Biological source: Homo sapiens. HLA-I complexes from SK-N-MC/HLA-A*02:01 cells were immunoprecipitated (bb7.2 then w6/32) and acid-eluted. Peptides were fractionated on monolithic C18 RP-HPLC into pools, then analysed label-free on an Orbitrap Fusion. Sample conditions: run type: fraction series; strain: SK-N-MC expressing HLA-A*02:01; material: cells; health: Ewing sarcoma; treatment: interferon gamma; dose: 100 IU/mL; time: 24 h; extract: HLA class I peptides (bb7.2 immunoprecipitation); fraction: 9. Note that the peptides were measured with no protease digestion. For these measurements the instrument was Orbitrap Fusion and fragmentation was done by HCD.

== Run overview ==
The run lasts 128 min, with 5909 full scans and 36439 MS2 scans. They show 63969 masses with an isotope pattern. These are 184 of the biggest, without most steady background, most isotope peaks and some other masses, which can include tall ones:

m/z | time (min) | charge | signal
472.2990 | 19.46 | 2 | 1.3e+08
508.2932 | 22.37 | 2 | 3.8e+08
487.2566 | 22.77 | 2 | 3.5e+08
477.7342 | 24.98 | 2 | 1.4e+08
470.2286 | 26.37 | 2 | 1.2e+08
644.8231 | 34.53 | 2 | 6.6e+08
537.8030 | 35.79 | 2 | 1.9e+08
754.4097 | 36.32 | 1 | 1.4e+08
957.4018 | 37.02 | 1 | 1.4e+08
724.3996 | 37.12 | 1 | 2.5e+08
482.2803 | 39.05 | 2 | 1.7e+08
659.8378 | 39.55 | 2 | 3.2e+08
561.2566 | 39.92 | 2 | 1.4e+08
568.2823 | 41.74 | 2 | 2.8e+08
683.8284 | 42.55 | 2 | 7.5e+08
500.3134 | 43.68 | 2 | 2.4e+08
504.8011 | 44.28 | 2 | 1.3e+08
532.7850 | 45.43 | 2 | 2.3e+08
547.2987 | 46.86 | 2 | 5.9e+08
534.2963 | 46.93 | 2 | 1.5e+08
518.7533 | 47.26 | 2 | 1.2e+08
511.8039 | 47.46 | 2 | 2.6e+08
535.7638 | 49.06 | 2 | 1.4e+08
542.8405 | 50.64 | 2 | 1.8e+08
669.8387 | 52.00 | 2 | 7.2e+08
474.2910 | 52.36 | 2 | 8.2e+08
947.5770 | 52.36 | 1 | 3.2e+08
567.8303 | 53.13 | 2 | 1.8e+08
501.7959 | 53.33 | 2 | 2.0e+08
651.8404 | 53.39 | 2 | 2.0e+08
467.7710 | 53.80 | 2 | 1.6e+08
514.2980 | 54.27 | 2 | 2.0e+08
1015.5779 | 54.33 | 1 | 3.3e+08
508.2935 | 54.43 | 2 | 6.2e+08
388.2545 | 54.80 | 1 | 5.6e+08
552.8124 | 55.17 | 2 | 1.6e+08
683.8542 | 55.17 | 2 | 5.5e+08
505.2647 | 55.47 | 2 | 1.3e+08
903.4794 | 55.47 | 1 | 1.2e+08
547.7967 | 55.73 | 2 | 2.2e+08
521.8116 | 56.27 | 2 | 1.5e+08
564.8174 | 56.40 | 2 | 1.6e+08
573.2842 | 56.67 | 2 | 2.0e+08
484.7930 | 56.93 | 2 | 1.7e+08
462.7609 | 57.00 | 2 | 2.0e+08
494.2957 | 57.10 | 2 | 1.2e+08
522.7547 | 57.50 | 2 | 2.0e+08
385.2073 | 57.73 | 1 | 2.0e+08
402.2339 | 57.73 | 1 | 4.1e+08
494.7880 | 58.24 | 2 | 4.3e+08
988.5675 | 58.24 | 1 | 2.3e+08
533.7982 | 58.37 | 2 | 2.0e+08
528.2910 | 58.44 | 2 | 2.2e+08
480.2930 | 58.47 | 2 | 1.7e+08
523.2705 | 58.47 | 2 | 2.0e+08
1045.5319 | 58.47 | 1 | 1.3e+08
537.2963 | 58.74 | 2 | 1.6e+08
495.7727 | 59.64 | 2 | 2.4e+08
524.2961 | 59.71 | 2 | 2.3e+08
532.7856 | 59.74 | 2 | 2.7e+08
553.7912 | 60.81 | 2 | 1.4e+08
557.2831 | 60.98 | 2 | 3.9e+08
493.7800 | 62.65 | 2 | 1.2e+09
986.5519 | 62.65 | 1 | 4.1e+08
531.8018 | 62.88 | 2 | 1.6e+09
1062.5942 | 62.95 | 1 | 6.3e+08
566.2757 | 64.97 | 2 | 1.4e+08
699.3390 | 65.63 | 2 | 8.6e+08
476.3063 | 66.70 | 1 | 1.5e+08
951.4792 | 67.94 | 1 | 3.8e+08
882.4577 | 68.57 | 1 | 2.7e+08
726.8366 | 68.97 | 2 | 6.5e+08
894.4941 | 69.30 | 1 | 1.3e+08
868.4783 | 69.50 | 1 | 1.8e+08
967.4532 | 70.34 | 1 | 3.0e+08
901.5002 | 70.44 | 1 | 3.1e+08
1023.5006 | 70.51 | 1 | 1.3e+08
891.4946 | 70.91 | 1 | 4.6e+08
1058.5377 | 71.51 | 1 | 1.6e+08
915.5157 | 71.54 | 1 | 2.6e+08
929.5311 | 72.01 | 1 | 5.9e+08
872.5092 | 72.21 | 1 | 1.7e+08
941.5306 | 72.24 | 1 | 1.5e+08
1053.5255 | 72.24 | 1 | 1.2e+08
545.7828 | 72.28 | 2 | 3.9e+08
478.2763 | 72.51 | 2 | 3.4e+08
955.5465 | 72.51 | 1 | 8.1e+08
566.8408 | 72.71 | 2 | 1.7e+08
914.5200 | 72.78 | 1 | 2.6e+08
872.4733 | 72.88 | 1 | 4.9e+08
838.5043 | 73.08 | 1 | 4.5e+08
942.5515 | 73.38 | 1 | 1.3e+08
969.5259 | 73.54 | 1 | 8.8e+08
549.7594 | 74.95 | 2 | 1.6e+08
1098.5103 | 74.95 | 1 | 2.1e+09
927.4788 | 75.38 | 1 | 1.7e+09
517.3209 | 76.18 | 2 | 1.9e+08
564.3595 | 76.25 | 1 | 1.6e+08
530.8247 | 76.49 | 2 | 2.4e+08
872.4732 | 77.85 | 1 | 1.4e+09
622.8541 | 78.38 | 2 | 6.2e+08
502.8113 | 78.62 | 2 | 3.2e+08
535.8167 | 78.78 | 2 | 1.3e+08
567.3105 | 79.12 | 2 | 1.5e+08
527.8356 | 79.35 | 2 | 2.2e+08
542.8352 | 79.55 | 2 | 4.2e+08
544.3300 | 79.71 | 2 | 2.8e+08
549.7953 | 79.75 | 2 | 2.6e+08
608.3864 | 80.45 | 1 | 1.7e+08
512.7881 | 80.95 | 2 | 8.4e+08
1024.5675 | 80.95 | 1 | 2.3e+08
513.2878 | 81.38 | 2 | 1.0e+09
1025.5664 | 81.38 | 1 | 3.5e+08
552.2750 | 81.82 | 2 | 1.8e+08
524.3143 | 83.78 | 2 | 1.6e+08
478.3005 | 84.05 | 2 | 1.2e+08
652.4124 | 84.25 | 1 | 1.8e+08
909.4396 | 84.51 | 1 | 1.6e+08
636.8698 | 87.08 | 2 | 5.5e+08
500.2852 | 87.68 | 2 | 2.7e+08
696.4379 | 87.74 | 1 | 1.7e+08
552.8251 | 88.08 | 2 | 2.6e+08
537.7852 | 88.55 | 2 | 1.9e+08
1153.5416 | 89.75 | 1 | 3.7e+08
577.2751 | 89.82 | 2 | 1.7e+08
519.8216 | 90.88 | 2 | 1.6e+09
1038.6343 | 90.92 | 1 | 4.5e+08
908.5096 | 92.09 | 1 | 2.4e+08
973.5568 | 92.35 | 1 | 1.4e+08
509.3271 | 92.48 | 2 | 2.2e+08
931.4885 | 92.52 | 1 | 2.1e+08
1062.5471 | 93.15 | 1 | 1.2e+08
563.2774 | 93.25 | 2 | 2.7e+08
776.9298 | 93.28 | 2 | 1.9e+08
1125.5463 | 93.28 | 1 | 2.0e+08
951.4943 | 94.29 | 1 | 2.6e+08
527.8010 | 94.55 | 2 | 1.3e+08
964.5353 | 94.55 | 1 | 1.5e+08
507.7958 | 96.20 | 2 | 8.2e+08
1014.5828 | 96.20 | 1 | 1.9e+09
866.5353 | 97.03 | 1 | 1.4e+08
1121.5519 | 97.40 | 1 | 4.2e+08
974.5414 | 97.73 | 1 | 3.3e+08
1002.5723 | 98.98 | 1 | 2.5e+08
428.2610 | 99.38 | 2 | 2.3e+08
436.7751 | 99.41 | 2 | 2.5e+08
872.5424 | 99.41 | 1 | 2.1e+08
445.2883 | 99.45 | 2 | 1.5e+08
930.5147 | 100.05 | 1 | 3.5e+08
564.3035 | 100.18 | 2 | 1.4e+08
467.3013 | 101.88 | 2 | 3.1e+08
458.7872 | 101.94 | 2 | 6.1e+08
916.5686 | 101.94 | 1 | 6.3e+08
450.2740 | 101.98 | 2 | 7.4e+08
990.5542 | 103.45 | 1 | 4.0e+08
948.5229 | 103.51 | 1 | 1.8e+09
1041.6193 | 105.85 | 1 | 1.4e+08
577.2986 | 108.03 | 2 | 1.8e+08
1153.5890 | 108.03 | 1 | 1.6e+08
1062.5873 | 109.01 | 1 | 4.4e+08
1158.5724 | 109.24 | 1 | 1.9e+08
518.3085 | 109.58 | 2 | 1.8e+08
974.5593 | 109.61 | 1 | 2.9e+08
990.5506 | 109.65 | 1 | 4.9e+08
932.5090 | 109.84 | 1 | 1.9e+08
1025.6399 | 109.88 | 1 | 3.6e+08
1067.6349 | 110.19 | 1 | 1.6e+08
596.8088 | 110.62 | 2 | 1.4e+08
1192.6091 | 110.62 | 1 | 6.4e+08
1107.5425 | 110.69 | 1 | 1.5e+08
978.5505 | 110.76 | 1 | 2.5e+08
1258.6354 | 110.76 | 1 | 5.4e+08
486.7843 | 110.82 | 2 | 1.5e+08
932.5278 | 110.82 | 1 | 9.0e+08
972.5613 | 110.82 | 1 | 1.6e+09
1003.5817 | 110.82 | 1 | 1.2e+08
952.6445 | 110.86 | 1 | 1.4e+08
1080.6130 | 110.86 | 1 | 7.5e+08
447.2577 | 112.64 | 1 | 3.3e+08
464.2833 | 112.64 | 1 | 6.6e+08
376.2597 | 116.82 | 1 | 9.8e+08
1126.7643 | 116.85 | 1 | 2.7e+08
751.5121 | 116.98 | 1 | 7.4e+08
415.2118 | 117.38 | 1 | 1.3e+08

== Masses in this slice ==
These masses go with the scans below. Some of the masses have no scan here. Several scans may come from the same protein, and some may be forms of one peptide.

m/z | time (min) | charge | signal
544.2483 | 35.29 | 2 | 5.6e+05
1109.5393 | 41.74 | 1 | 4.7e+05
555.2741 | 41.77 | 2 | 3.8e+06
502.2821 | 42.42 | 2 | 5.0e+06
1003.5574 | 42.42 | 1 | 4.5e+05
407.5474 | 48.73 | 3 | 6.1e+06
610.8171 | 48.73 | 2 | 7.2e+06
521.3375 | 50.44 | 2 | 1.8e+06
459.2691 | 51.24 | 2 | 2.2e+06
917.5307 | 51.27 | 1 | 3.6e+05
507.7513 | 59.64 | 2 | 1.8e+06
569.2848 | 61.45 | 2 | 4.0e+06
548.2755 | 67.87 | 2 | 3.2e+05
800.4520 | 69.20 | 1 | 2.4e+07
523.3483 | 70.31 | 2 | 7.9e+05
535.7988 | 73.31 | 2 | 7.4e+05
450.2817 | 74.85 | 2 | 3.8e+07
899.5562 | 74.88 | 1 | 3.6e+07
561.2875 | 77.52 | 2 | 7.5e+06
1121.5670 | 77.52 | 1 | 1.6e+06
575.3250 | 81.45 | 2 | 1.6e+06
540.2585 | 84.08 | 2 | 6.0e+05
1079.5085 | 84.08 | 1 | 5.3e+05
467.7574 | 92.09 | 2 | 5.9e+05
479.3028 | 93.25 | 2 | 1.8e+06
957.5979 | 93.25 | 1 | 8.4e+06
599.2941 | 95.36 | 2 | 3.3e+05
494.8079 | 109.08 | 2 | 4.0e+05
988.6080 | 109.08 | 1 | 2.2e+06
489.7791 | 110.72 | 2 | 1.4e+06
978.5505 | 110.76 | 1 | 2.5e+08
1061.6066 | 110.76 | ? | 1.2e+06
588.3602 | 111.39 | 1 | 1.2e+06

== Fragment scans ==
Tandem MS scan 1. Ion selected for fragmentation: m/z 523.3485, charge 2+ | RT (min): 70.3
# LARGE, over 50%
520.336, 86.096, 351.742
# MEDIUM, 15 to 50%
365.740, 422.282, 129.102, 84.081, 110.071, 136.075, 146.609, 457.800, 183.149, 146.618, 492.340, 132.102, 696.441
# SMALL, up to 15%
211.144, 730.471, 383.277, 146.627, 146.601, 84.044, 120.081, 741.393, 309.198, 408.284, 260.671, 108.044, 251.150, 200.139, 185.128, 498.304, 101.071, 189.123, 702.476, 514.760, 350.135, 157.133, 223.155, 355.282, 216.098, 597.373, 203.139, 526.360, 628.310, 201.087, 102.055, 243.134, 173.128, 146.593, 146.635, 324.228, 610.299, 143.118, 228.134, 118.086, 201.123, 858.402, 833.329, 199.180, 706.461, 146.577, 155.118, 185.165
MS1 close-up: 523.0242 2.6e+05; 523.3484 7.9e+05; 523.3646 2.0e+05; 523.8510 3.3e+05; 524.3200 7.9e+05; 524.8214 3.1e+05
Best match: RIIHPLIAL
How sure: very high
Protein: Sterile alpha motif domain-containing protein 9-like (SAMD9L, Q8IVG5)
Marked peaks: b4 520.336, Imm-L/I 86.096, b6²⁺ 365.740, b7²⁺ 422.282, Imm-H 110.071, b8²⁺ 457.800, int. PL-CO 183.149, a4 492.340, y1 132.102, int. PL 211.144, b6 730.471, b3 383.277, b5²⁺ 309.198, b4²⁺ 260.671, int. IH 251.150, y2-H2O 185.128, a6 702.476, int. IH-CO 223.155, a3 355.282, y2 203.139, y5 526.360, int. PLI 324.228

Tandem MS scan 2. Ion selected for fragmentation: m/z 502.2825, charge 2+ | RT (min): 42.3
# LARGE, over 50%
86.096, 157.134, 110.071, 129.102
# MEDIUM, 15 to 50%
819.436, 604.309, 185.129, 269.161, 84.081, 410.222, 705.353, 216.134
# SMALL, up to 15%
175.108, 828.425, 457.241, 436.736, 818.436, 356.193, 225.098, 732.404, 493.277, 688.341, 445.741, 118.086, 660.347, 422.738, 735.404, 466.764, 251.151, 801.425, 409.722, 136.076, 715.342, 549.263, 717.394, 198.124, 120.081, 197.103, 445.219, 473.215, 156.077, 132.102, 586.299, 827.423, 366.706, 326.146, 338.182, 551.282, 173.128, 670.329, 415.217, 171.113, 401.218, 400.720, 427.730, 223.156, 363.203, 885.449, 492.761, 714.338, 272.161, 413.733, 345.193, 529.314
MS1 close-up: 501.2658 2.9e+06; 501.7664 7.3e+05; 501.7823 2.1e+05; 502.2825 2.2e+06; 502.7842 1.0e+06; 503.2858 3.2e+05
Best match: ALSKFTSHL
How sure: very high
Protein: Sterile alpha motif domain-containing protein 9-like (SAMD9L, Q8IVG5)
Marked peaks: Imm-L/I 86.096, a2 157.134, Imm-H 110.071, y7 819.436, y5 604.309, b2 185.129, y2 269.161, Imm-K-NH3 84.081, y7²⁺ 410.222, int. SK 216.134, y4 457.241, b8²⁺ 436.736, y3 356.193, int. SH 225.098, y6 732.404, p-H2O²⁺ 493.277, b7 735.404, y8²⁺ 466.764, y2-H2O 251.151, y7-H2O 801.425, b7-H2O 717.394, int. SK-H2O 198.124, Imm-F 120.081, int. SH-CO 197.103, int. FTSH 473.215, y1 132.102, y5-H2O 586.299, y6²⁺ 366.706, int. TSH 326.146, y3-H2O 338.182, y7-H2O²⁺ 401.218, b8-H2O²⁺ 427.730, int. SKF 363.203, b3 272.161, int. SKF-H2O 345.193, b5-H2O 529.314

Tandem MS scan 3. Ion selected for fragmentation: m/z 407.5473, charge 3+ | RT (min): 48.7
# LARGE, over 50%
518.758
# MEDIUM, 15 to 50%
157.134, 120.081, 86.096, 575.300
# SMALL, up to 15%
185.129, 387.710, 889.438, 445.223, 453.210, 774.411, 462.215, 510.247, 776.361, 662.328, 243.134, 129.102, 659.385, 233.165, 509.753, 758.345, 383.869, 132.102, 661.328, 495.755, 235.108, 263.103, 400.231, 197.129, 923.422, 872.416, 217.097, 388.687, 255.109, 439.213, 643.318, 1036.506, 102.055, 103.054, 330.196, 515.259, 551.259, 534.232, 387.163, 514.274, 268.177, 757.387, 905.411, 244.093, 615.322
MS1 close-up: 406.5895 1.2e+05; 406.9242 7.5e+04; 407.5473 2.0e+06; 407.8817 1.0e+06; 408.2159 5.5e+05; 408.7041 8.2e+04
Best match: ALFDDRKNEL
How sure: very high
Protein: ATP-dependent RNA helicase DHX58 (DHX58, Q96C10)
Marked peaks: y8²⁺ 518.758, a2 157.134, Imm-F 120.081, Imm-L/I 86.096, y9²⁺ 575.300, b2 185.129, y6²⁺ 387.710, y7 889.438, y7²⁺ 445.223, y6 774.411, y8-NH3²⁺ 510.247, y2-H2O 243.134, y5 659.385, y8-H2O²⁺ 509.753, y9³⁺ 383.869, y1 132.102, int. FD-CO 235.108, int. FD 263.103, int. DRK 400.231, y7-NH3 872.416, y8 1036.506, Imm-E 102.055, y5²⁺ 330.196, int. DDRK 515.259, int. FDDR 534.232, int. DDR 387.163, int. DRKN 514.274, y6-NH3 757.387, int. NE 244.093

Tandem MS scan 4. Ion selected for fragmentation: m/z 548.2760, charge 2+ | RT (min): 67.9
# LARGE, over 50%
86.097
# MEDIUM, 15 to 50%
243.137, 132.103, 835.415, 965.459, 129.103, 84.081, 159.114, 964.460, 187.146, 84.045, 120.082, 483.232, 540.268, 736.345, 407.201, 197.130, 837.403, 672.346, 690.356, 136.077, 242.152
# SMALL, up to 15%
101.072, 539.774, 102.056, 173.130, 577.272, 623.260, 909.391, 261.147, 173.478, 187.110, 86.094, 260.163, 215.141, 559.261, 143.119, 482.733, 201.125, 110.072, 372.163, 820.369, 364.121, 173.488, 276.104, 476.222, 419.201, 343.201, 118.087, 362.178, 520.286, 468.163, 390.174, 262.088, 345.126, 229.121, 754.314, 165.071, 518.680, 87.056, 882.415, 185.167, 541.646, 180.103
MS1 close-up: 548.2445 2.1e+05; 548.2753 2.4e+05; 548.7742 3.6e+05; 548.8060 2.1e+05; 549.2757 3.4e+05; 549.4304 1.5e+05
Best match: M(+15.99)LESVMKEI
How sure: high
Protein: 3-hydroxy-3-methylglutaryl-CoA lyase, cytoplasmic (HMGCLL1, Q8TB92)
Marked peaks: Imm-L/I 86.097, y2-H2O 243.137, y1 132.103, b7 835.415, b8+i 965.459, Imm-K-NH3 84.081, b8 964.460, Imm-E-H2O 84.045, b2-CH4SO 197.130, p-NH3²⁺ 539.774, Imm-E 102.056, y2 261.147, b8²⁺ 482.733, b3-H2O 372.163, a3 362.178, y4 520.286, b3 390.174

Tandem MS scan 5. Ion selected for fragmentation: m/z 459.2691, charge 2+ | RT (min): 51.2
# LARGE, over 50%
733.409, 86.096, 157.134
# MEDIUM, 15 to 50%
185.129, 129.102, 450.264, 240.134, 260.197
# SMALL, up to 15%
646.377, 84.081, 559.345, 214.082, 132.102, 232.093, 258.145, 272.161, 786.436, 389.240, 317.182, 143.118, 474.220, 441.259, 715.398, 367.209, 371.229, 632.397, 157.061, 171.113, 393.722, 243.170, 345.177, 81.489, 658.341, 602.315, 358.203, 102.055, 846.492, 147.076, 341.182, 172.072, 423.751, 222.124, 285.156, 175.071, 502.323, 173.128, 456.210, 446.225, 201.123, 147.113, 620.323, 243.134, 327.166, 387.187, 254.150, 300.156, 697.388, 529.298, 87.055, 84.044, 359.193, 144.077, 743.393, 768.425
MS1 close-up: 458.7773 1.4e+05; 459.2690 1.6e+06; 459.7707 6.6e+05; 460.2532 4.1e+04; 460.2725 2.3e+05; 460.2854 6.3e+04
Best match: ALSSGLEKL
How sure: very high
Protein: Rab11 family-interacting protein 5 (RAB11FIP5, Q9BXF6)
Marked peaks: y7 733.409, Imm-L/I 86.096, a2 157.134, b2 185.129, p-H2O²⁺ 450.264, int. EK-H2O 240.134, y2 260.197, y6 646.377, Imm-K-NH3 84.081, y5 559.345, int. SSG-H2O 214.082, y1 132.102, int. SSG 232.093, int. EK 258.145, b3 272.161, b8 786.436, y3 389.240, int. GL-CO 143.118, y7-H2O 715.398, y7²⁺ 367.209, y3-H2O 371.229, int. SS-H2O 157.061, int. GL 171.113, b8²⁺ 393.722, y2-NH3 243.170, int. LSSG 345.177, b7 658.341, y7-H2O²⁺ 358.203, Imm-E 102.055, y8 846.492, int. SS-CO 147.076, b4-H2O 341.182, y8²⁺ 423.751, int. SS 175.071, y4 502.323, int. LS-CO 173.128, int. LS 201.123, int. LE 243.134, int. SGLE 387.187, b3-H2O 254.150, int. GLE 300.156, b6 529.298, Imm-E-H2O 84.044, b4 359.193, b8-H2O 768.425

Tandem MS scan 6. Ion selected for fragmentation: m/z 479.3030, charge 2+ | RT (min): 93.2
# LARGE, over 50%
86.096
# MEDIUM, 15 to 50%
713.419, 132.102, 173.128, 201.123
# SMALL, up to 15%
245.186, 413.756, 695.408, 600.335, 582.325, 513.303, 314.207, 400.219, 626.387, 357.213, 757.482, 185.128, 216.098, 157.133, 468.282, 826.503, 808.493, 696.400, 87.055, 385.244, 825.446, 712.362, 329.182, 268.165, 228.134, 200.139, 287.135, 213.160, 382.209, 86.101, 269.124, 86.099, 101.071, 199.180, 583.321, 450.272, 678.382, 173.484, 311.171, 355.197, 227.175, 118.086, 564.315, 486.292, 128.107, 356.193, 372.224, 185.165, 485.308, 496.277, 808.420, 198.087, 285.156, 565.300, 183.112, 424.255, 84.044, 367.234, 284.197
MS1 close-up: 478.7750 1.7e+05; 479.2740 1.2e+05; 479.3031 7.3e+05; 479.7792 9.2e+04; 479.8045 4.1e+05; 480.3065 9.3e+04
Best match: TVIATNILL
How sure: very high
Protein: T-complex protein 1 subunit zeta (CCT6A, P40227) (or a close relative)
Marked peaks: Imm-L/I 86.096, b7 713.419, y1 132.102, a2 173.128, b2 201.123, y2 245.186, b7-H2O 695.408, b6 600.335, b6-H2O 582.325, b3 314.207, int. IATN 400.219, y6-H2O 626.387, y7 757.482, int. IA 185.128, int. TN 216.098, int. IA-CO 157.133, b5-H2O 468.282, b8 826.503, b8-H2O 808.493, Imm-N 87.055, b4 385.244, int. TNI 329.182, int. NI 228.134, int. NI-CO 200.139, int. ATN 287.135, int. VI 213.160, int. ATN-H2O 269.124, int. TNI-H2O 311.171, y2-H2O 227.175, b5 486.292, int. VI-CO 185.165, int. TN-H2O 198.087, b2-H2O 183.112, b4-H2O 367.234, int. VIA 284.197

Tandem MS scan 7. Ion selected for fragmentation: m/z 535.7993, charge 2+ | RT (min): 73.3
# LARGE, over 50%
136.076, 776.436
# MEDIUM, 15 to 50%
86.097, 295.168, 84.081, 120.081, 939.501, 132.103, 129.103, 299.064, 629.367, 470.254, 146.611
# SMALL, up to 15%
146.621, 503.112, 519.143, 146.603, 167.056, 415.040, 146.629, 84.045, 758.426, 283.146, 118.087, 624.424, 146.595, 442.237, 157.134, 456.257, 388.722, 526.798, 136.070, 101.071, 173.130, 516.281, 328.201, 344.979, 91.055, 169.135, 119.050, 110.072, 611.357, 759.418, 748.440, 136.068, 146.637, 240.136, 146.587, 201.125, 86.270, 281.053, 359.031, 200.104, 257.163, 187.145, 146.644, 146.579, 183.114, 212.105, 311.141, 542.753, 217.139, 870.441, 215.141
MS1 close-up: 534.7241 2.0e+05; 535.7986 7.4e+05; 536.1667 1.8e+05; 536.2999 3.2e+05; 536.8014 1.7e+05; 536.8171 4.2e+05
Best match: KQASTLFYL
How sure: very high
Protein: Sterile alpha motif domain-containing protein 9-like (SAMD9L, Q8IVG5)
Marked peaks: Imm-Y 136.076, b7 776.436, Imm-L/I 86.097, y2 295.168, Imm-K-NH3 84.081, Imm-F 120.081, b8 939.501, y1 132.103, b6 629.367, b8²⁺ 470.254, Imm-Q-NH3 84.045, b7-H2O 758.426, int. FY-CO 283.146, y3 442.237, b7²⁺ 388.722, p-H2O²⁺ 526.798, Imm-Q 101.071, b5 516.281, b3 328.201, b6-H2O 611.357, a7 748.440, b2-NH3 240.136, int. QA 200.104, b2 257.163, int. TL-CO 187.145, int. FY 311.141, int. TL 215.141

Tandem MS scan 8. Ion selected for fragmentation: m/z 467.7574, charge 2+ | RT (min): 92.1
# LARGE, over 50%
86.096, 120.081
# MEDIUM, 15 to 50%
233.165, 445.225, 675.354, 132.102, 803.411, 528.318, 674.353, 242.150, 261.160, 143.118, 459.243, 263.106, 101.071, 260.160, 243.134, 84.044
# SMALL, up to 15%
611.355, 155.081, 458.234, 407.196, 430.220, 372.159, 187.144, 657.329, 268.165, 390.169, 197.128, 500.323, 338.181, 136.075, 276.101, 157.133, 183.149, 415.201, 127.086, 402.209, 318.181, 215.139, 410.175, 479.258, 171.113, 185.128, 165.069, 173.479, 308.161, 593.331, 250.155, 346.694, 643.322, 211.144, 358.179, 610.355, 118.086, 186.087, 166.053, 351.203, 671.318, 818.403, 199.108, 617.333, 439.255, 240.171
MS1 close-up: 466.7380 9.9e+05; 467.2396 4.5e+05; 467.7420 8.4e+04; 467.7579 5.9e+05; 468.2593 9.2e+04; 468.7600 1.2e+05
Best match: FLGPLM(+15.99)QL
How sure: very high
Protein: CAAX prenyl protease 2 (RCE1, Q9Y256)
Marked peaks: Imm-L/I 86.096, Imm-F 120.081, a2 233.165, b6 675.354, y1 132.102, b7 803.411, b5 528.318, y6 674.353, y2-H2O 242.150, b2 261.160, int. LG-CO 143.118, p-NH3²⁺ 459.243, Imm-Q 101.071, y2 260.160, y2-NH3 243.134, Imm-Q-NH3 84.044, b6-CH4SO 611.355, int. GP 155.081, y3 407.196, y6-NH3 657.329, int. LGP 268.165, y3-NH3 390.169, a5 500.323, int. M(+15.99)Q 276.101, int. PL-CO 183.149, int. GPLM(+15.99) 415.201, int. GP-CO 127.086, b3 318.181, int. LG 171.113, int. PL 211.144, int. PLM(+15.99) 358.179, y6-CH4SO 610.355, y5 617.333

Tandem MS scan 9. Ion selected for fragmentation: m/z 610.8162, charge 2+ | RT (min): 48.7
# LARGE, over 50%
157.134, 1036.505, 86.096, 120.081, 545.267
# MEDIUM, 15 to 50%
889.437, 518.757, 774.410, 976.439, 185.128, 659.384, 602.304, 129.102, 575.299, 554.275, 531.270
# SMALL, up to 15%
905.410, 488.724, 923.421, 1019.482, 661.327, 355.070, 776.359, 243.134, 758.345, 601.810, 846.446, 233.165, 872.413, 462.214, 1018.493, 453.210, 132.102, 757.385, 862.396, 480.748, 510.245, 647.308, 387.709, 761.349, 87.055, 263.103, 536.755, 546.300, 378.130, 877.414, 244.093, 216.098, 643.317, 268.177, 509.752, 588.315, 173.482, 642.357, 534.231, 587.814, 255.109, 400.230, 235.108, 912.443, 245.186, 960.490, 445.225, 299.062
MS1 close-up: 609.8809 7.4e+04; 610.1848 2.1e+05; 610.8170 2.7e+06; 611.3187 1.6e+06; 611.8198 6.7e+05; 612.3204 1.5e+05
The same neutral mass as scan 3, in a different charge state and at about the same time. Shared peaks include scan 3's y5, y6, y6²⁺, y7, y7²⁺, y8, y8²⁺ and y9²⁺.
Best match: ALFDDRKNEL
How sure: very high
Protein: ATP-dependent RNA helicase DHX58 (DHX58, Q96C10)
Marked peaks: a2 157.134, y8 1036.505, Imm-L/I 86.096, Imm-F 120.081, b9²⁺ 545.267, y7 889.437, y8²⁺ 518.757, y6 774.410, b2 185.128, y5 659.384, p-NH3²⁺ 602.304, y9²⁺ 575.299, y8-NH3 1019.482, y2-H2O 243.134, p-H2O²⁺ 601.810, b7 846.446, y7-NH3 872.413, y8-H2O 1018.493, y1 132.102, y6-NH3 757.385, b8²⁺ 480.748, y8-NH3²⁺ 510.245, y6²⁺ 387.709, Imm-N 87.055, int. FD 263.103, b9-NH3²⁺ 536.755, int. FDD 378.130, int. NE 244.093, int. NE-CO 216.098, y8-H2O²⁺ 509.752, y5-NH3 642.357, int. FDDR 534.231, int. DRK 400.230, int. FD-CO 235.108, b8 960.490, y7²⁺ 445.225
Probably co-isolated: KM(+15.99)LEENTNIL (2+, m/z 610.81): y2 245.186, b5 647.308, b6 761.349, b7 862.396, b8 976.439

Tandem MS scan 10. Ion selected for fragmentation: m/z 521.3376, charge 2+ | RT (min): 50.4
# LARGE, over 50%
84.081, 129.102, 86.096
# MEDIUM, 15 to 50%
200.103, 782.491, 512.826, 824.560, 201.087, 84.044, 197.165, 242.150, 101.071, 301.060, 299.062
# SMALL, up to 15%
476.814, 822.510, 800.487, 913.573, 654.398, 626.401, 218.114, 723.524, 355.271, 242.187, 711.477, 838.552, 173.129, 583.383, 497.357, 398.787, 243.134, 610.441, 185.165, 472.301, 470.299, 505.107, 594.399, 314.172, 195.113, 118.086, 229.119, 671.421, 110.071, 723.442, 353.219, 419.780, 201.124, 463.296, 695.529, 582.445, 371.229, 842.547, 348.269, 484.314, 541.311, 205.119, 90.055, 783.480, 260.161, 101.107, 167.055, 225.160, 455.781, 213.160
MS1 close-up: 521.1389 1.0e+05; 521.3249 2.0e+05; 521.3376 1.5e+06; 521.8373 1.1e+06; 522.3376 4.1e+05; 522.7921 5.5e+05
Best match: KLLKEVLQA
How sure: very high
Protein: Leukocyte receptor cluster member 8 (LENG8, Q96PV6)
Marked peaks: Imm-K-NH3 84.081, Imm-L/I 86.096, y2-H2O 200.103, p-NH3²⁺ 512.826, b7 824.560, y2-NH3 201.087, Imm-E-H2O 84.044, Imm-Q 101.071, b8²⁺ 476.814, y7 800.487, y8 913.573, y2 218.114, b3 355.271, b2 242.187, b6 711.477, int. LKEV 470.299, b5-H2O 594.399, y3-NH3 314.172, int. LKE-H2O 353.219, int. LKE 371.229, int. LLKE 484.314, y1 90.055, a1 101.107, b2-NH3 225.160

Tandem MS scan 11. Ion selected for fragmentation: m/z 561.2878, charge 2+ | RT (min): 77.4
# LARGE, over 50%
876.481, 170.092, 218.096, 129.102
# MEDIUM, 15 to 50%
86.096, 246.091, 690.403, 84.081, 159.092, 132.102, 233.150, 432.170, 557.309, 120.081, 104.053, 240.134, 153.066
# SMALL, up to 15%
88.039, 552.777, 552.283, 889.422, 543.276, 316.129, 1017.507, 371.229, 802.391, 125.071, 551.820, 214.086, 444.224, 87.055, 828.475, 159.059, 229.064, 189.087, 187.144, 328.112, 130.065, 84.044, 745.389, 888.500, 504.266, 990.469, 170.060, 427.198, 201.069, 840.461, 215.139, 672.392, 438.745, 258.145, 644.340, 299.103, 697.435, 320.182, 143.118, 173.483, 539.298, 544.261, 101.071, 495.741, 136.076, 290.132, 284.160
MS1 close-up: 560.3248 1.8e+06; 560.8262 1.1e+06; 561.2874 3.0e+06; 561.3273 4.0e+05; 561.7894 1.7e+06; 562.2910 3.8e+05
Best match: NMWEKISTL
How sure: very high
Protein: Sterile alpha motif domain-containing protein 9-like (SAMD9L, Q8IVG5)
Marked peaks: y7 876.481, a2 218.096, Imm-L/I 86.096, b2 246.091, y6 690.403, Imm-K-NH3 84.081, Imm-W 159.092, y1 132.102, y2 233.150, b3 432.170, int. WEKI 557.309, Imm-M 104.053, int. EK-H2O 240.134, p-NH3²⁺ 552.777, p-H2O²⁺ 552.283, b7 889.422, int. WE 316.129, int. EKI 371.229, b6 802.391, int. WEK 444.224, a1 87.055, b2-NH3 229.064, int. ST 189.087, Imm-E-H2O 84.044, y8²⁺ 504.266, b8 990.469, y2-H2O 215.139, y6-H2O 672.392, y7²⁺ 438.745, int. EK 258.145, y3 320.182, b8²⁺ 495.741

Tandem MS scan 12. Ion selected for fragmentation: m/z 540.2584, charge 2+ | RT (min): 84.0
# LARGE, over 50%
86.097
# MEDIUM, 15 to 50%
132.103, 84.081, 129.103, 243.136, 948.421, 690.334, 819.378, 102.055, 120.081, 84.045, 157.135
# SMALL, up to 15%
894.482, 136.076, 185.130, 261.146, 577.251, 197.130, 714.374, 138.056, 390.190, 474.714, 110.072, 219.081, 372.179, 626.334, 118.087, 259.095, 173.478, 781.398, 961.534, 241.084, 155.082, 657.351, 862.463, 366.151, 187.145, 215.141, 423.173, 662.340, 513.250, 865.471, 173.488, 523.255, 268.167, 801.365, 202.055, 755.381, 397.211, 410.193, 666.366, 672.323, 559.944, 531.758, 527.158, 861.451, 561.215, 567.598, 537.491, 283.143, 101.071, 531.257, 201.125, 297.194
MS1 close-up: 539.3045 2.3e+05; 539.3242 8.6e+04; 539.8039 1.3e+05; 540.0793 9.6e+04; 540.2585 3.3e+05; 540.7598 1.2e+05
Best match: AM(+15.99)FGPGLEEL
How sure: very high
Protein: F-box only protein 4 (FBXO4, Q9UKT5)
Marked peaks: Imm-L/I 86.097, y1 132.103, y2-H2O 243.136, b9 948.421, b7 690.334, b8 819.378, Imm-E 102.055, Imm-F 120.081, Imm-E-H2O 84.045, y2 261.146, b6 577.251, y7 714.374, y3 390.190, b2 219.081, y3-H2O 372.179, b7-CH4SO 626.334, int. EE 259.095, int. EE-H2O 241.084, b2-CH4SO 155.082, y6 657.351, b3 366.151, b4 423.173, a7 662.340, b6-CH4SO 513.250, int. PGL 268.167, b8-H2O 801.365, b8-CH4SO 755.381, int. PGLE 397.211, b7-H2O 672.323, p-H2O²⁺+i 531.758, p-H2O²⁺ 531.257

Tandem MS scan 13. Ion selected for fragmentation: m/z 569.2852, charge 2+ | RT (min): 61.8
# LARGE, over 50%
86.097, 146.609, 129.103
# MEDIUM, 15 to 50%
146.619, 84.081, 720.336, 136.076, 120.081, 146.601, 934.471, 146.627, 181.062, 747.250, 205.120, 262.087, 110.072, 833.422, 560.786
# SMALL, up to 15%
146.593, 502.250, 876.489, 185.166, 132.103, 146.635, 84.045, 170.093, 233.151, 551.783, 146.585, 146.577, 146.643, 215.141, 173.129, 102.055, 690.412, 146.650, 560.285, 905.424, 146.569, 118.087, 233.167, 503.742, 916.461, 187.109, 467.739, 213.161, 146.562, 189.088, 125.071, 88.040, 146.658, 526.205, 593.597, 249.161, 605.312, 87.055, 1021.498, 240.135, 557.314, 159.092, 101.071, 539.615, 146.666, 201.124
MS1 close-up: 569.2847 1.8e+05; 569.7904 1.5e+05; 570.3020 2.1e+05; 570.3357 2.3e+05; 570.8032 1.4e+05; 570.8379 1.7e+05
Compared with scan 11, this peptide measures about 15.99 Da heavier. The peaks in common include that scan's y1, y2, y6 and y7. Moved by the same mass, divided by the ion's charge: that scan's b2 to 262.087, b7 to 905.424, b8²⁺ to 503.742.
Best match: NM(+15.99)WEKISTL
How sure: very high
Protein: Sterile alpha motif domain-containing protein 9-like (SAMD9L, Q8IVG5)
Marked peaks: Imm-L/I 86.097, Imm-K-NH3 84.081, b2 262.087, y7 876.489, y1 132.103, Imm-E-H2O 84.045, y2 233.151, y2-H2O 215.141, Imm-E 102.055, y6 690.412, p-H2O²⁺ 560.285, b7 905.424, b8²⁺ 503.742, a1 87.055, int. WEKI 557.314, Imm-W 159.092

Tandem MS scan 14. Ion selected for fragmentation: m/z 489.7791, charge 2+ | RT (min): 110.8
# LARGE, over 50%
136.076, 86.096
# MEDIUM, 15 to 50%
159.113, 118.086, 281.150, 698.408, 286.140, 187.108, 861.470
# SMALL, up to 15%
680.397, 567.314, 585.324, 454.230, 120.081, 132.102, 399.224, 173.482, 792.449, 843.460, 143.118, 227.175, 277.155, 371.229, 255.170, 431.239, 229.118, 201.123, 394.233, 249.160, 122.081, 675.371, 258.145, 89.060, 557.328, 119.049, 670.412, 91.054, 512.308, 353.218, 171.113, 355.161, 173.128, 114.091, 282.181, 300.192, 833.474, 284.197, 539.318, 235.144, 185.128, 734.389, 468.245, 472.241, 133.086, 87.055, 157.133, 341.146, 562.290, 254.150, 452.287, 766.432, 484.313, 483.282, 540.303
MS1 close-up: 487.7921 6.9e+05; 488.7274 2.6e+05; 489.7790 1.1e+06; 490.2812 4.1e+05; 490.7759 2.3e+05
Best match: SVLDGLLYV
How sure: very high
Protein: Kelch-like protein 21 (KLHL21, Q9UJP4)
Marked peaks: Imm-Y 136.076, Imm-L/I 86.096, a2 159.113, y1 118.086, y2 281.150, b7 698.408, int. LDG 286.140, b2 187.108, b8 861.470, b7-H2O 680.397, b6-H2O 567.314, b6 585.324, b5-H2O 454.230, int. LDGL 399.224, y7 792.449, b8-H2O 843.460, int. GL-CO 143.118, int. LL 227.175, int. LY 277.155, int. LD 229.118, int. LD-CO 201.123, y3 394.233, int. LY-CO 249.160, a6 557.328, a7 670.412, int. GL 171.113, b3-H2O 282.181, b3 300.192, a8 833.474, int. GLL 284.197, b5 472.241

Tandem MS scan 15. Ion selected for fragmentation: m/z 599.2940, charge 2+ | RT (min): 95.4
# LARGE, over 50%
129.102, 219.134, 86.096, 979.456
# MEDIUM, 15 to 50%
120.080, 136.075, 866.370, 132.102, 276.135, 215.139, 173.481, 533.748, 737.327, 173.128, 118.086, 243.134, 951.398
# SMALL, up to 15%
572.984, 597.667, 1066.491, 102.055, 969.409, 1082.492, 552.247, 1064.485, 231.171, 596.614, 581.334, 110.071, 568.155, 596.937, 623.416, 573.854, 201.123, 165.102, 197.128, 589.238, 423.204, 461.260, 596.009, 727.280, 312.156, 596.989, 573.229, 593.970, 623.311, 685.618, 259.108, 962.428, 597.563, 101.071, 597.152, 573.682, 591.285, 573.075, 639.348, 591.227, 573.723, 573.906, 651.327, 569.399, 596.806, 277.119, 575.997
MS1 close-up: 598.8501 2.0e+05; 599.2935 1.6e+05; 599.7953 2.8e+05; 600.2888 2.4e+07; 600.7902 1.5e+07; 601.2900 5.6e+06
Best match: FQFEGQEISL
How sure: very high
Protein: Dynein axonemal heavy chain 10 (DNAH10, Q8IVF4)
Marked peaks: y2 219.134, Imm-L/I 86.096, b8 979.456, Imm-F 120.080, b7 866.370, y1 132.102, b2 276.135, int. EI-CO 215.139, b6 737.327, int. EI 243.134, b9 1066.491, Imm-E 102.055, b4 552.247, y2-H2O 201.123, b3 423.204, y4 461.260, b2-NH3 259.108, b8-NH3 962.428, Imm-Q 101.071, int. FE 277.119

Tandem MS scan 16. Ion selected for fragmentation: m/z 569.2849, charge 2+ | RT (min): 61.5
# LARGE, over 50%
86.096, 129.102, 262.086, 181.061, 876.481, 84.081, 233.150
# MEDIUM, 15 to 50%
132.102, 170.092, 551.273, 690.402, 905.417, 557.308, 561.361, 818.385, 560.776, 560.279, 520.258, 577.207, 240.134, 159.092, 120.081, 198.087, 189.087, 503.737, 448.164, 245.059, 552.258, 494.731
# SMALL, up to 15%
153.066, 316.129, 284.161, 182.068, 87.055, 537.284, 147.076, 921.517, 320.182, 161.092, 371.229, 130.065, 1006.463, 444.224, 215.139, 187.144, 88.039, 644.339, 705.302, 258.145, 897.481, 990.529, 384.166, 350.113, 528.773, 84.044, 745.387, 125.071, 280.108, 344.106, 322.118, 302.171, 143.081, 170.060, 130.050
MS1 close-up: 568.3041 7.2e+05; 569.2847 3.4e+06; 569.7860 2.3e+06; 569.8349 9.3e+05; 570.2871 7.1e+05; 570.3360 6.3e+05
Same precursor as scan 13 and at about the same time. Shared peaks include that scan's b2, b7, b8²⁺, y1, y2, y6 and y7.
Best match: NM(+15.99)WEKISTL
How sure: very high
Protein: Sterile alpha motif domain-containing protein 9-like (SAMD9L, Q8IVG5)
Marked peaks: Imm-L/I 86.096, b2 262.086, y7 876.481, Imm-K-NH3 84.081, y2 233.150, y1 132.102, y6 690.402, b7 905.417, int. WEKI 557.308, y5 561.361, b6 818.385, p-NH3²⁺ 560.776, p-H2O²⁺ 560.279, b4 577.207, int. EK-H2O 240.134, Imm-W 159.092, b2-CH4SO 198.087, int. ST 189.087, b8²⁺ 503.737, b3 448.164, b2-NH3 245.059, b8-H2O²⁺ 494.731, int. WE 316.129, a1 87.055, p-CH4SO²⁺ 537.284, y3 320.182, int. ST-CO 161.092, int. EKI 371.229, b8 1006.463, int. WEK 444.224, y2-H2O 215.139, b5 705.302, int. EK 258.145, b3-CH4SO 384.166, Imm-E-H2O 84.044, y3-H2O 302.171

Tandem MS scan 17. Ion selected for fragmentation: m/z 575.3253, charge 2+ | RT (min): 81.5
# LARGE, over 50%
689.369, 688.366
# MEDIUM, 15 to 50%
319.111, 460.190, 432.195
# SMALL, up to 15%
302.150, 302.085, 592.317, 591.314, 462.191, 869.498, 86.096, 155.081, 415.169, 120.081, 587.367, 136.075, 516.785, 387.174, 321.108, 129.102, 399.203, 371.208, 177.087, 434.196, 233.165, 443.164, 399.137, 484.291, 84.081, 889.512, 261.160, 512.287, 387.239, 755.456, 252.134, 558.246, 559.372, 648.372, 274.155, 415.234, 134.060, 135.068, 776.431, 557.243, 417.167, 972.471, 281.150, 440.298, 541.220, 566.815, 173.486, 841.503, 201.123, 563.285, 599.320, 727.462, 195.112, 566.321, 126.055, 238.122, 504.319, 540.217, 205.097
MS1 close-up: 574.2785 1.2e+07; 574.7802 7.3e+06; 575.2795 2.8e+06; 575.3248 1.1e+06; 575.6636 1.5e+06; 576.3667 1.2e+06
Best match: RLGIFPANYV
How sure: high
Protein: Vinexin (SORBS3, O60504) (or a close relative)
Marked peaks: b8 869.498, Imm-L/I 86.096, Imm-F 120.081, b5 587.367, Imm-Y 136.075, b9²⁺ 516.785, b7 755.456, a5 559.372, y2 281.150, b4 440.298, p-NH3²⁺ 566.815, a8 841.503, y5 563.285, a7 727.462, p-H2O²⁺ 566.321

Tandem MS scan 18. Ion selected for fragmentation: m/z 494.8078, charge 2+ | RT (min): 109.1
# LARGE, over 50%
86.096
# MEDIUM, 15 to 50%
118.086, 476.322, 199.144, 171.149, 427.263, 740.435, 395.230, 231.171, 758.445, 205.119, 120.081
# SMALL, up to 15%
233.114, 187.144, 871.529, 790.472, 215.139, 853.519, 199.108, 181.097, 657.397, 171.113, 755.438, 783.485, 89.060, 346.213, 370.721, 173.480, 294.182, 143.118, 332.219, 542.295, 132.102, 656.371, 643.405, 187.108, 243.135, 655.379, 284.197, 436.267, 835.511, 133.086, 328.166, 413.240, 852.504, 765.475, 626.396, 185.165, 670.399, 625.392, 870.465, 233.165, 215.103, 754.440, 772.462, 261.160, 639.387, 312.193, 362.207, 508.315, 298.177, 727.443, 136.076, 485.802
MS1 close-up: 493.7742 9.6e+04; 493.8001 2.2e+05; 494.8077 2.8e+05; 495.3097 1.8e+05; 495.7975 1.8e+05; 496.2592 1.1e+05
Best match: VVFPTITLV
How sure: very high
Protein: Transmembrane protein 104 (TMEM104, Q8NE00)
Marked peaks: Imm-L/I 86.096, y1 118.086, b2 199.144, a2 171.149, b7-H2O 740.435, y2 231.171, b7 758.445, Imm-F 120.081, int. TI-CO 187.144, b8 871.529, y7 790.472, int. TI 215.139, b8-H2O 853.519, int. PT 199.108, int. PT-H2O 181.097, b6 657.397, int. PT-CO 171.113, b3 346.213, int. PTI-H2O 294.182, y3 332.219, y6 643.405, int. PTIT 413.240, y6-H2O 625.392, y7-H2O 772.462, b6-H2O 639.387, int. PTI 312.193, p-H2O²⁺ 485.802

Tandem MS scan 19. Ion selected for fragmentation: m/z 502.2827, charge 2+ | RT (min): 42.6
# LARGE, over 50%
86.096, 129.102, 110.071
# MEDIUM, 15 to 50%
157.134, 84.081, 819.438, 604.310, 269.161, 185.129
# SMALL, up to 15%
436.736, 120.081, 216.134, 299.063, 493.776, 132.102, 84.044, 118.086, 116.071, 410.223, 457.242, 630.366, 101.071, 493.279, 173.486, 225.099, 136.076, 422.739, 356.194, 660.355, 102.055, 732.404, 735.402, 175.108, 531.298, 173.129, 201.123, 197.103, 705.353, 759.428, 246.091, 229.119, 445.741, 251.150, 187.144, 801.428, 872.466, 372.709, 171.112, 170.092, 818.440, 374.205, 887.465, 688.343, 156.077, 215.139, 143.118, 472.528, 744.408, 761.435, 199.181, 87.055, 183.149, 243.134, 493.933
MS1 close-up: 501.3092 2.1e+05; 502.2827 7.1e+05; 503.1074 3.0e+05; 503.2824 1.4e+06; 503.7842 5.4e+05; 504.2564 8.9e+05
Same precursor as scan 2 and at about the same time. Shared peaks include that scan's y1, y2, y3, y4, y5, y6, y7 and y7²⁺.
Best match: ALSKFTSHL
How sure: very high
Protein: Sterile alpha motif domain-containing protein 9-like (SAMD9L, Q8IVG5)
Marked peaks: Imm-L/I 86.096, Imm-H 110.071, a2 157.134, Imm-K-NH3 84.081, y7 819.438, y5 604.310, y2 269.161, b2 185.129, b8²⁺ 436.736, Imm-F 120.081, int. SK 216.134, p-NH3²⁺ 493.776, y1 132.102, y7²⁺ 410.223, y4 457.242, b6-H2O 630.366, p-H2O²⁺ 493.279, int. SH 225.099, y3 356.194, y6 732.404, b7 735.402, int. LS-CO 173.129, int. LS 201.123, int. SH-CO 197.103, y2-H2O 251.150, y7-H2O 801.428, b8 872.466

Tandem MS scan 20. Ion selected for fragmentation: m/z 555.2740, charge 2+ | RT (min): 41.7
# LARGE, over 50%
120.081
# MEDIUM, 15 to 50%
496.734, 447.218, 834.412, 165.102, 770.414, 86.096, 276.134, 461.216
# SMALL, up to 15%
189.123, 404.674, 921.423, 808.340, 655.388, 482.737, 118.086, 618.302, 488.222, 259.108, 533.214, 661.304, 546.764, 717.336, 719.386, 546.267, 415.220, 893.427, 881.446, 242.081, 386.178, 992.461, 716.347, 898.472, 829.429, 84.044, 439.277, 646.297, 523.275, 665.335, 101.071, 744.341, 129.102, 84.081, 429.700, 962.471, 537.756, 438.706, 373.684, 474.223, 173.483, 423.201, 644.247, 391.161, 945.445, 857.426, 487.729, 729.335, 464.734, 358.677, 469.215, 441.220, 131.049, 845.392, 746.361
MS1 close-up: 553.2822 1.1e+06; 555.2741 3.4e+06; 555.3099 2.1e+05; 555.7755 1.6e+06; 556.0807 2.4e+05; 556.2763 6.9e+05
Best match: FQDNRM(+15.99)IAV
How sure: very high
Protein: Large ribosomal subunit protein uL10m (MRPL10, Q7Z7H8)
Marked peaks: Imm-F 120.081, b8²⁺ 496.734, y7 834.412, y7-CH4SO 770.414, Imm-L/I 86.096, b2 276.134, b7²⁺ 461.216, y2 189.123, b6²⁺ 404.674, b7 921.423, b6 808.340, y6-CH4SO 655.388, y1 118.086, b8-NH3²⁺ 488.222, b2-NH3 259.108, int. DNRM(+15.99) 533.214, b5 661.304, p-NH3²⁺ 546.764, y6 719.386, p-H2O²⁺ 546.267, a7 893.427, int. DNR 386.178, b8 992.461, y8-CH4SO 898.472, Imm-Q-NH3 84.044, p-CH4SO²⁺ 523.275, Imm-Q 101.071, b6-CH4SO 744.341, y8 962.471, b3 391.161, y8-NH3 945.445, b7-CH4SO 857.426, b8-H2O²⁺ 487.729

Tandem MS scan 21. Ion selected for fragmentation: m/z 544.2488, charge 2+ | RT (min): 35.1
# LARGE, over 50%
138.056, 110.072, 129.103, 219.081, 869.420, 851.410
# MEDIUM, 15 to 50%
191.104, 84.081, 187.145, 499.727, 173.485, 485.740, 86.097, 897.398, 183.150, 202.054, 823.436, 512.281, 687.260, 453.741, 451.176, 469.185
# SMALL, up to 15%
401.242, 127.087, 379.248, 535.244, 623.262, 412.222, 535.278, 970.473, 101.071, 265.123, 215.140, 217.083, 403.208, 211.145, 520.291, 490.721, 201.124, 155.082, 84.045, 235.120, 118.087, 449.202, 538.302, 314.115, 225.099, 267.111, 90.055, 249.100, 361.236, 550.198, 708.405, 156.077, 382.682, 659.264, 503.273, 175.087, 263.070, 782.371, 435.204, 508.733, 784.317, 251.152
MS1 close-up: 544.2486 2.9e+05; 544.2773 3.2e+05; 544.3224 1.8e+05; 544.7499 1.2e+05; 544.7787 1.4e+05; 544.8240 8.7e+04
Best match: TMDCVHPLTA
How sure: high
Protein: P-selectin (SELP, P16109)
Marked peaks: Imm-H 110.072, y2 191.104, b9²⁺ 499.727, Imm-L/I 86.097, b8 897.398, b6 687.260, y4 401.242, p-H2O²⁺ 535.244, y5-H2O 520.291, b9-H2O²⁺ 490.721, b8²⁺ 449.202, y5 538.302, y1 90.055, b5 550.198, a6 659.264, b7 784.317
Probably co-isolated: KLHSELDM(+15.99)V (2+, m/z 544.28): y1 118.087, y2 265.123, b3 379.248, b6 708.405, b7 823.436, b8 970.473

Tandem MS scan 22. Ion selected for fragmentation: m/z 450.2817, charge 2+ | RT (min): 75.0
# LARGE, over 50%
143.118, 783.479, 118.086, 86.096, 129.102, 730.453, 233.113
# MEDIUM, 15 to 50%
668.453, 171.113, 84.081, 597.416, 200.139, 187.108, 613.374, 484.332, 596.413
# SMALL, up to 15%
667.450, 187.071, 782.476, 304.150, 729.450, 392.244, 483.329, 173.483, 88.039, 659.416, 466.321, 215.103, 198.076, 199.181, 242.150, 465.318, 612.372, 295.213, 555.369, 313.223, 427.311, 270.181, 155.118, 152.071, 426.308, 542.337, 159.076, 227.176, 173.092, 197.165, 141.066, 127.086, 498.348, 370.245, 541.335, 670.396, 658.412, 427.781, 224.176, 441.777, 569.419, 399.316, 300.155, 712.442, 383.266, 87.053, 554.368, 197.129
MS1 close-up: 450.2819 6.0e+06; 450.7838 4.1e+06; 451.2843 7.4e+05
Best match: GLAKLIADV
How sure: very high
Protein: Flap endonuclease 1 (FEN1, P39748)
Marked peaks: a2 143.118, y1 118.086, Imm-L/I 86.096, y2 233.113, b2 171.113, Imm-K-NH3 84.081, int. AK 200.139, b6 596.413, b7 667.450, int. AD 187.071, b8 782.476, y3 304.150, y7 729.450, b5 483.329, Imm-D 88.039, y2-H2O 215.103, int. LI-CO 199.181, b3 242.150, b5-H2O 465.318, int. LAK 313.223, int. LAKL 426.308, int. AD-CO 159.076, int. LI 227.176, b4 370.245, y6 658.412, int. IAD 300.155

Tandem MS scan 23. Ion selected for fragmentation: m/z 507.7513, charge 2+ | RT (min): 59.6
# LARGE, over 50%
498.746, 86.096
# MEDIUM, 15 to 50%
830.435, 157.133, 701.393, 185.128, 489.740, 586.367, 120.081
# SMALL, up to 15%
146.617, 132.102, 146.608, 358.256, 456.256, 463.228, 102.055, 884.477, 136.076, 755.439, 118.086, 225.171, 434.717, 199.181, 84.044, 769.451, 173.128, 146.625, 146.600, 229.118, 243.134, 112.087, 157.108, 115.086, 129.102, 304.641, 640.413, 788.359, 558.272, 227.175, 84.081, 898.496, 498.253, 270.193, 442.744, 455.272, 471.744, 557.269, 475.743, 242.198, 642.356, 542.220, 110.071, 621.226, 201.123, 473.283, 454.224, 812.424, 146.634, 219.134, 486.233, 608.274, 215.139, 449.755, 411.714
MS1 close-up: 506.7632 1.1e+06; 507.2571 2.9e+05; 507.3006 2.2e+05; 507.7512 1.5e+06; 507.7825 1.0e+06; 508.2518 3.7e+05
Best match: no reliable match

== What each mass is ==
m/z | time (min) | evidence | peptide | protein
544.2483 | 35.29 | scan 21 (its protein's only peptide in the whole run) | TMDCVHPLTA | SELP (rests on one peptide)
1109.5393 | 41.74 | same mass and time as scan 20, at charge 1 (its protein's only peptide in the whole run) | FQDNRM(+15.99)IAV | MRPL10 (rests on one peptide)
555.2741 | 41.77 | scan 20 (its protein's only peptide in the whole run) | FQDNRM(+15.99)IAV | MRPL10 (rests on one peptide)
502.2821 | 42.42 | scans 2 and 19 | ALSKFTSHL | SAMD9L
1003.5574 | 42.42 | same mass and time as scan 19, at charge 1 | ALSKFTSHL | SAMD9L
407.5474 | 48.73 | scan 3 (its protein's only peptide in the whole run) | ALFDDRKNEL | DHX58 (rests on one peptide)
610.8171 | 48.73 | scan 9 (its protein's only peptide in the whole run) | ALFDDRKNEL | DHX58 (rests on one peptide)
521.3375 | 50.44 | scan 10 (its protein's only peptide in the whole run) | KLLKEVLQA | LENG8 (rests on one peptide)
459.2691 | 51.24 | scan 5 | ALSSGLEKL | RAB11FIP5
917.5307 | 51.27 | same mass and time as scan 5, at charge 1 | ALSSGLEKL | RAB11FIP5
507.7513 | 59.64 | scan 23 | unknown | -
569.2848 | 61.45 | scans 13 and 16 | NM(+15.99)WEKISTL | SAMD9L
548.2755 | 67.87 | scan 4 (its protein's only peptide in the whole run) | M(+15.99)LESVMKEI | HMGCLL1 (rests on one peptide)
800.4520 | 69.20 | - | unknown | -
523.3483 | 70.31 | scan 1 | RIIHPLIAL | SAMD9L
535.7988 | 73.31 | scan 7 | KQASTLFYL | SAMD9L
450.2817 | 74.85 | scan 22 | GLAKLIADV | FEN1
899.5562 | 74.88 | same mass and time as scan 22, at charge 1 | GLAKLIADV | FEN1
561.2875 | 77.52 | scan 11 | NMWEKISTL | SAMD9L
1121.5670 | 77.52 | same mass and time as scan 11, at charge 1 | NMWEKISTL | SAMD9L
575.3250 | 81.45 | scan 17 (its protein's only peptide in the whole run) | RLGIFPANYV | SORBS3 (or a close relative) (rests on one peptide)
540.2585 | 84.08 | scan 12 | AM(+15.99)FGPGLEEL | FBXO4
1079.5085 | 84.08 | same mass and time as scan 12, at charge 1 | AM(+15.99)FGPGLEEL | FBXO4
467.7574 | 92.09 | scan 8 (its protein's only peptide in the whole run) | FLGPLM(+15.99)QL | RCE1 (rests on one peptide)
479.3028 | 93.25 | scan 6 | TVIATNILL | CCT6A (or a close relative)
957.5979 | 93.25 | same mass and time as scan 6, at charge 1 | TVIATNILL | CCT6A (or a close relative)
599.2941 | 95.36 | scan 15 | FQFEGQEISL | DNAH10
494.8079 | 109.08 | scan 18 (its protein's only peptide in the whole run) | VVFPTITLV | TMEM104 (rests on one peptide)
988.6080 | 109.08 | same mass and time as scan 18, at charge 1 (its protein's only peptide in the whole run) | VVFPTITLV | TMEM104 (rests on one peptide)
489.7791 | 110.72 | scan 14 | SVLDGLLYV | KLHL21
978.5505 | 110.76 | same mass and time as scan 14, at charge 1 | SVLDGLLYV | KLHL21
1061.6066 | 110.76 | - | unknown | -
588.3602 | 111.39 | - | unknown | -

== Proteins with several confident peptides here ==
- Scans 1, 2, 7, 11, 13, 16 and 19: 4 peptides of Sterile alpha motif domain-containing protein 9-like (SAMD9L, Q8IVG5). These scans cover residues 479-487, 986-994, 1249-1257 and 1470-1478 of its 1584 residues.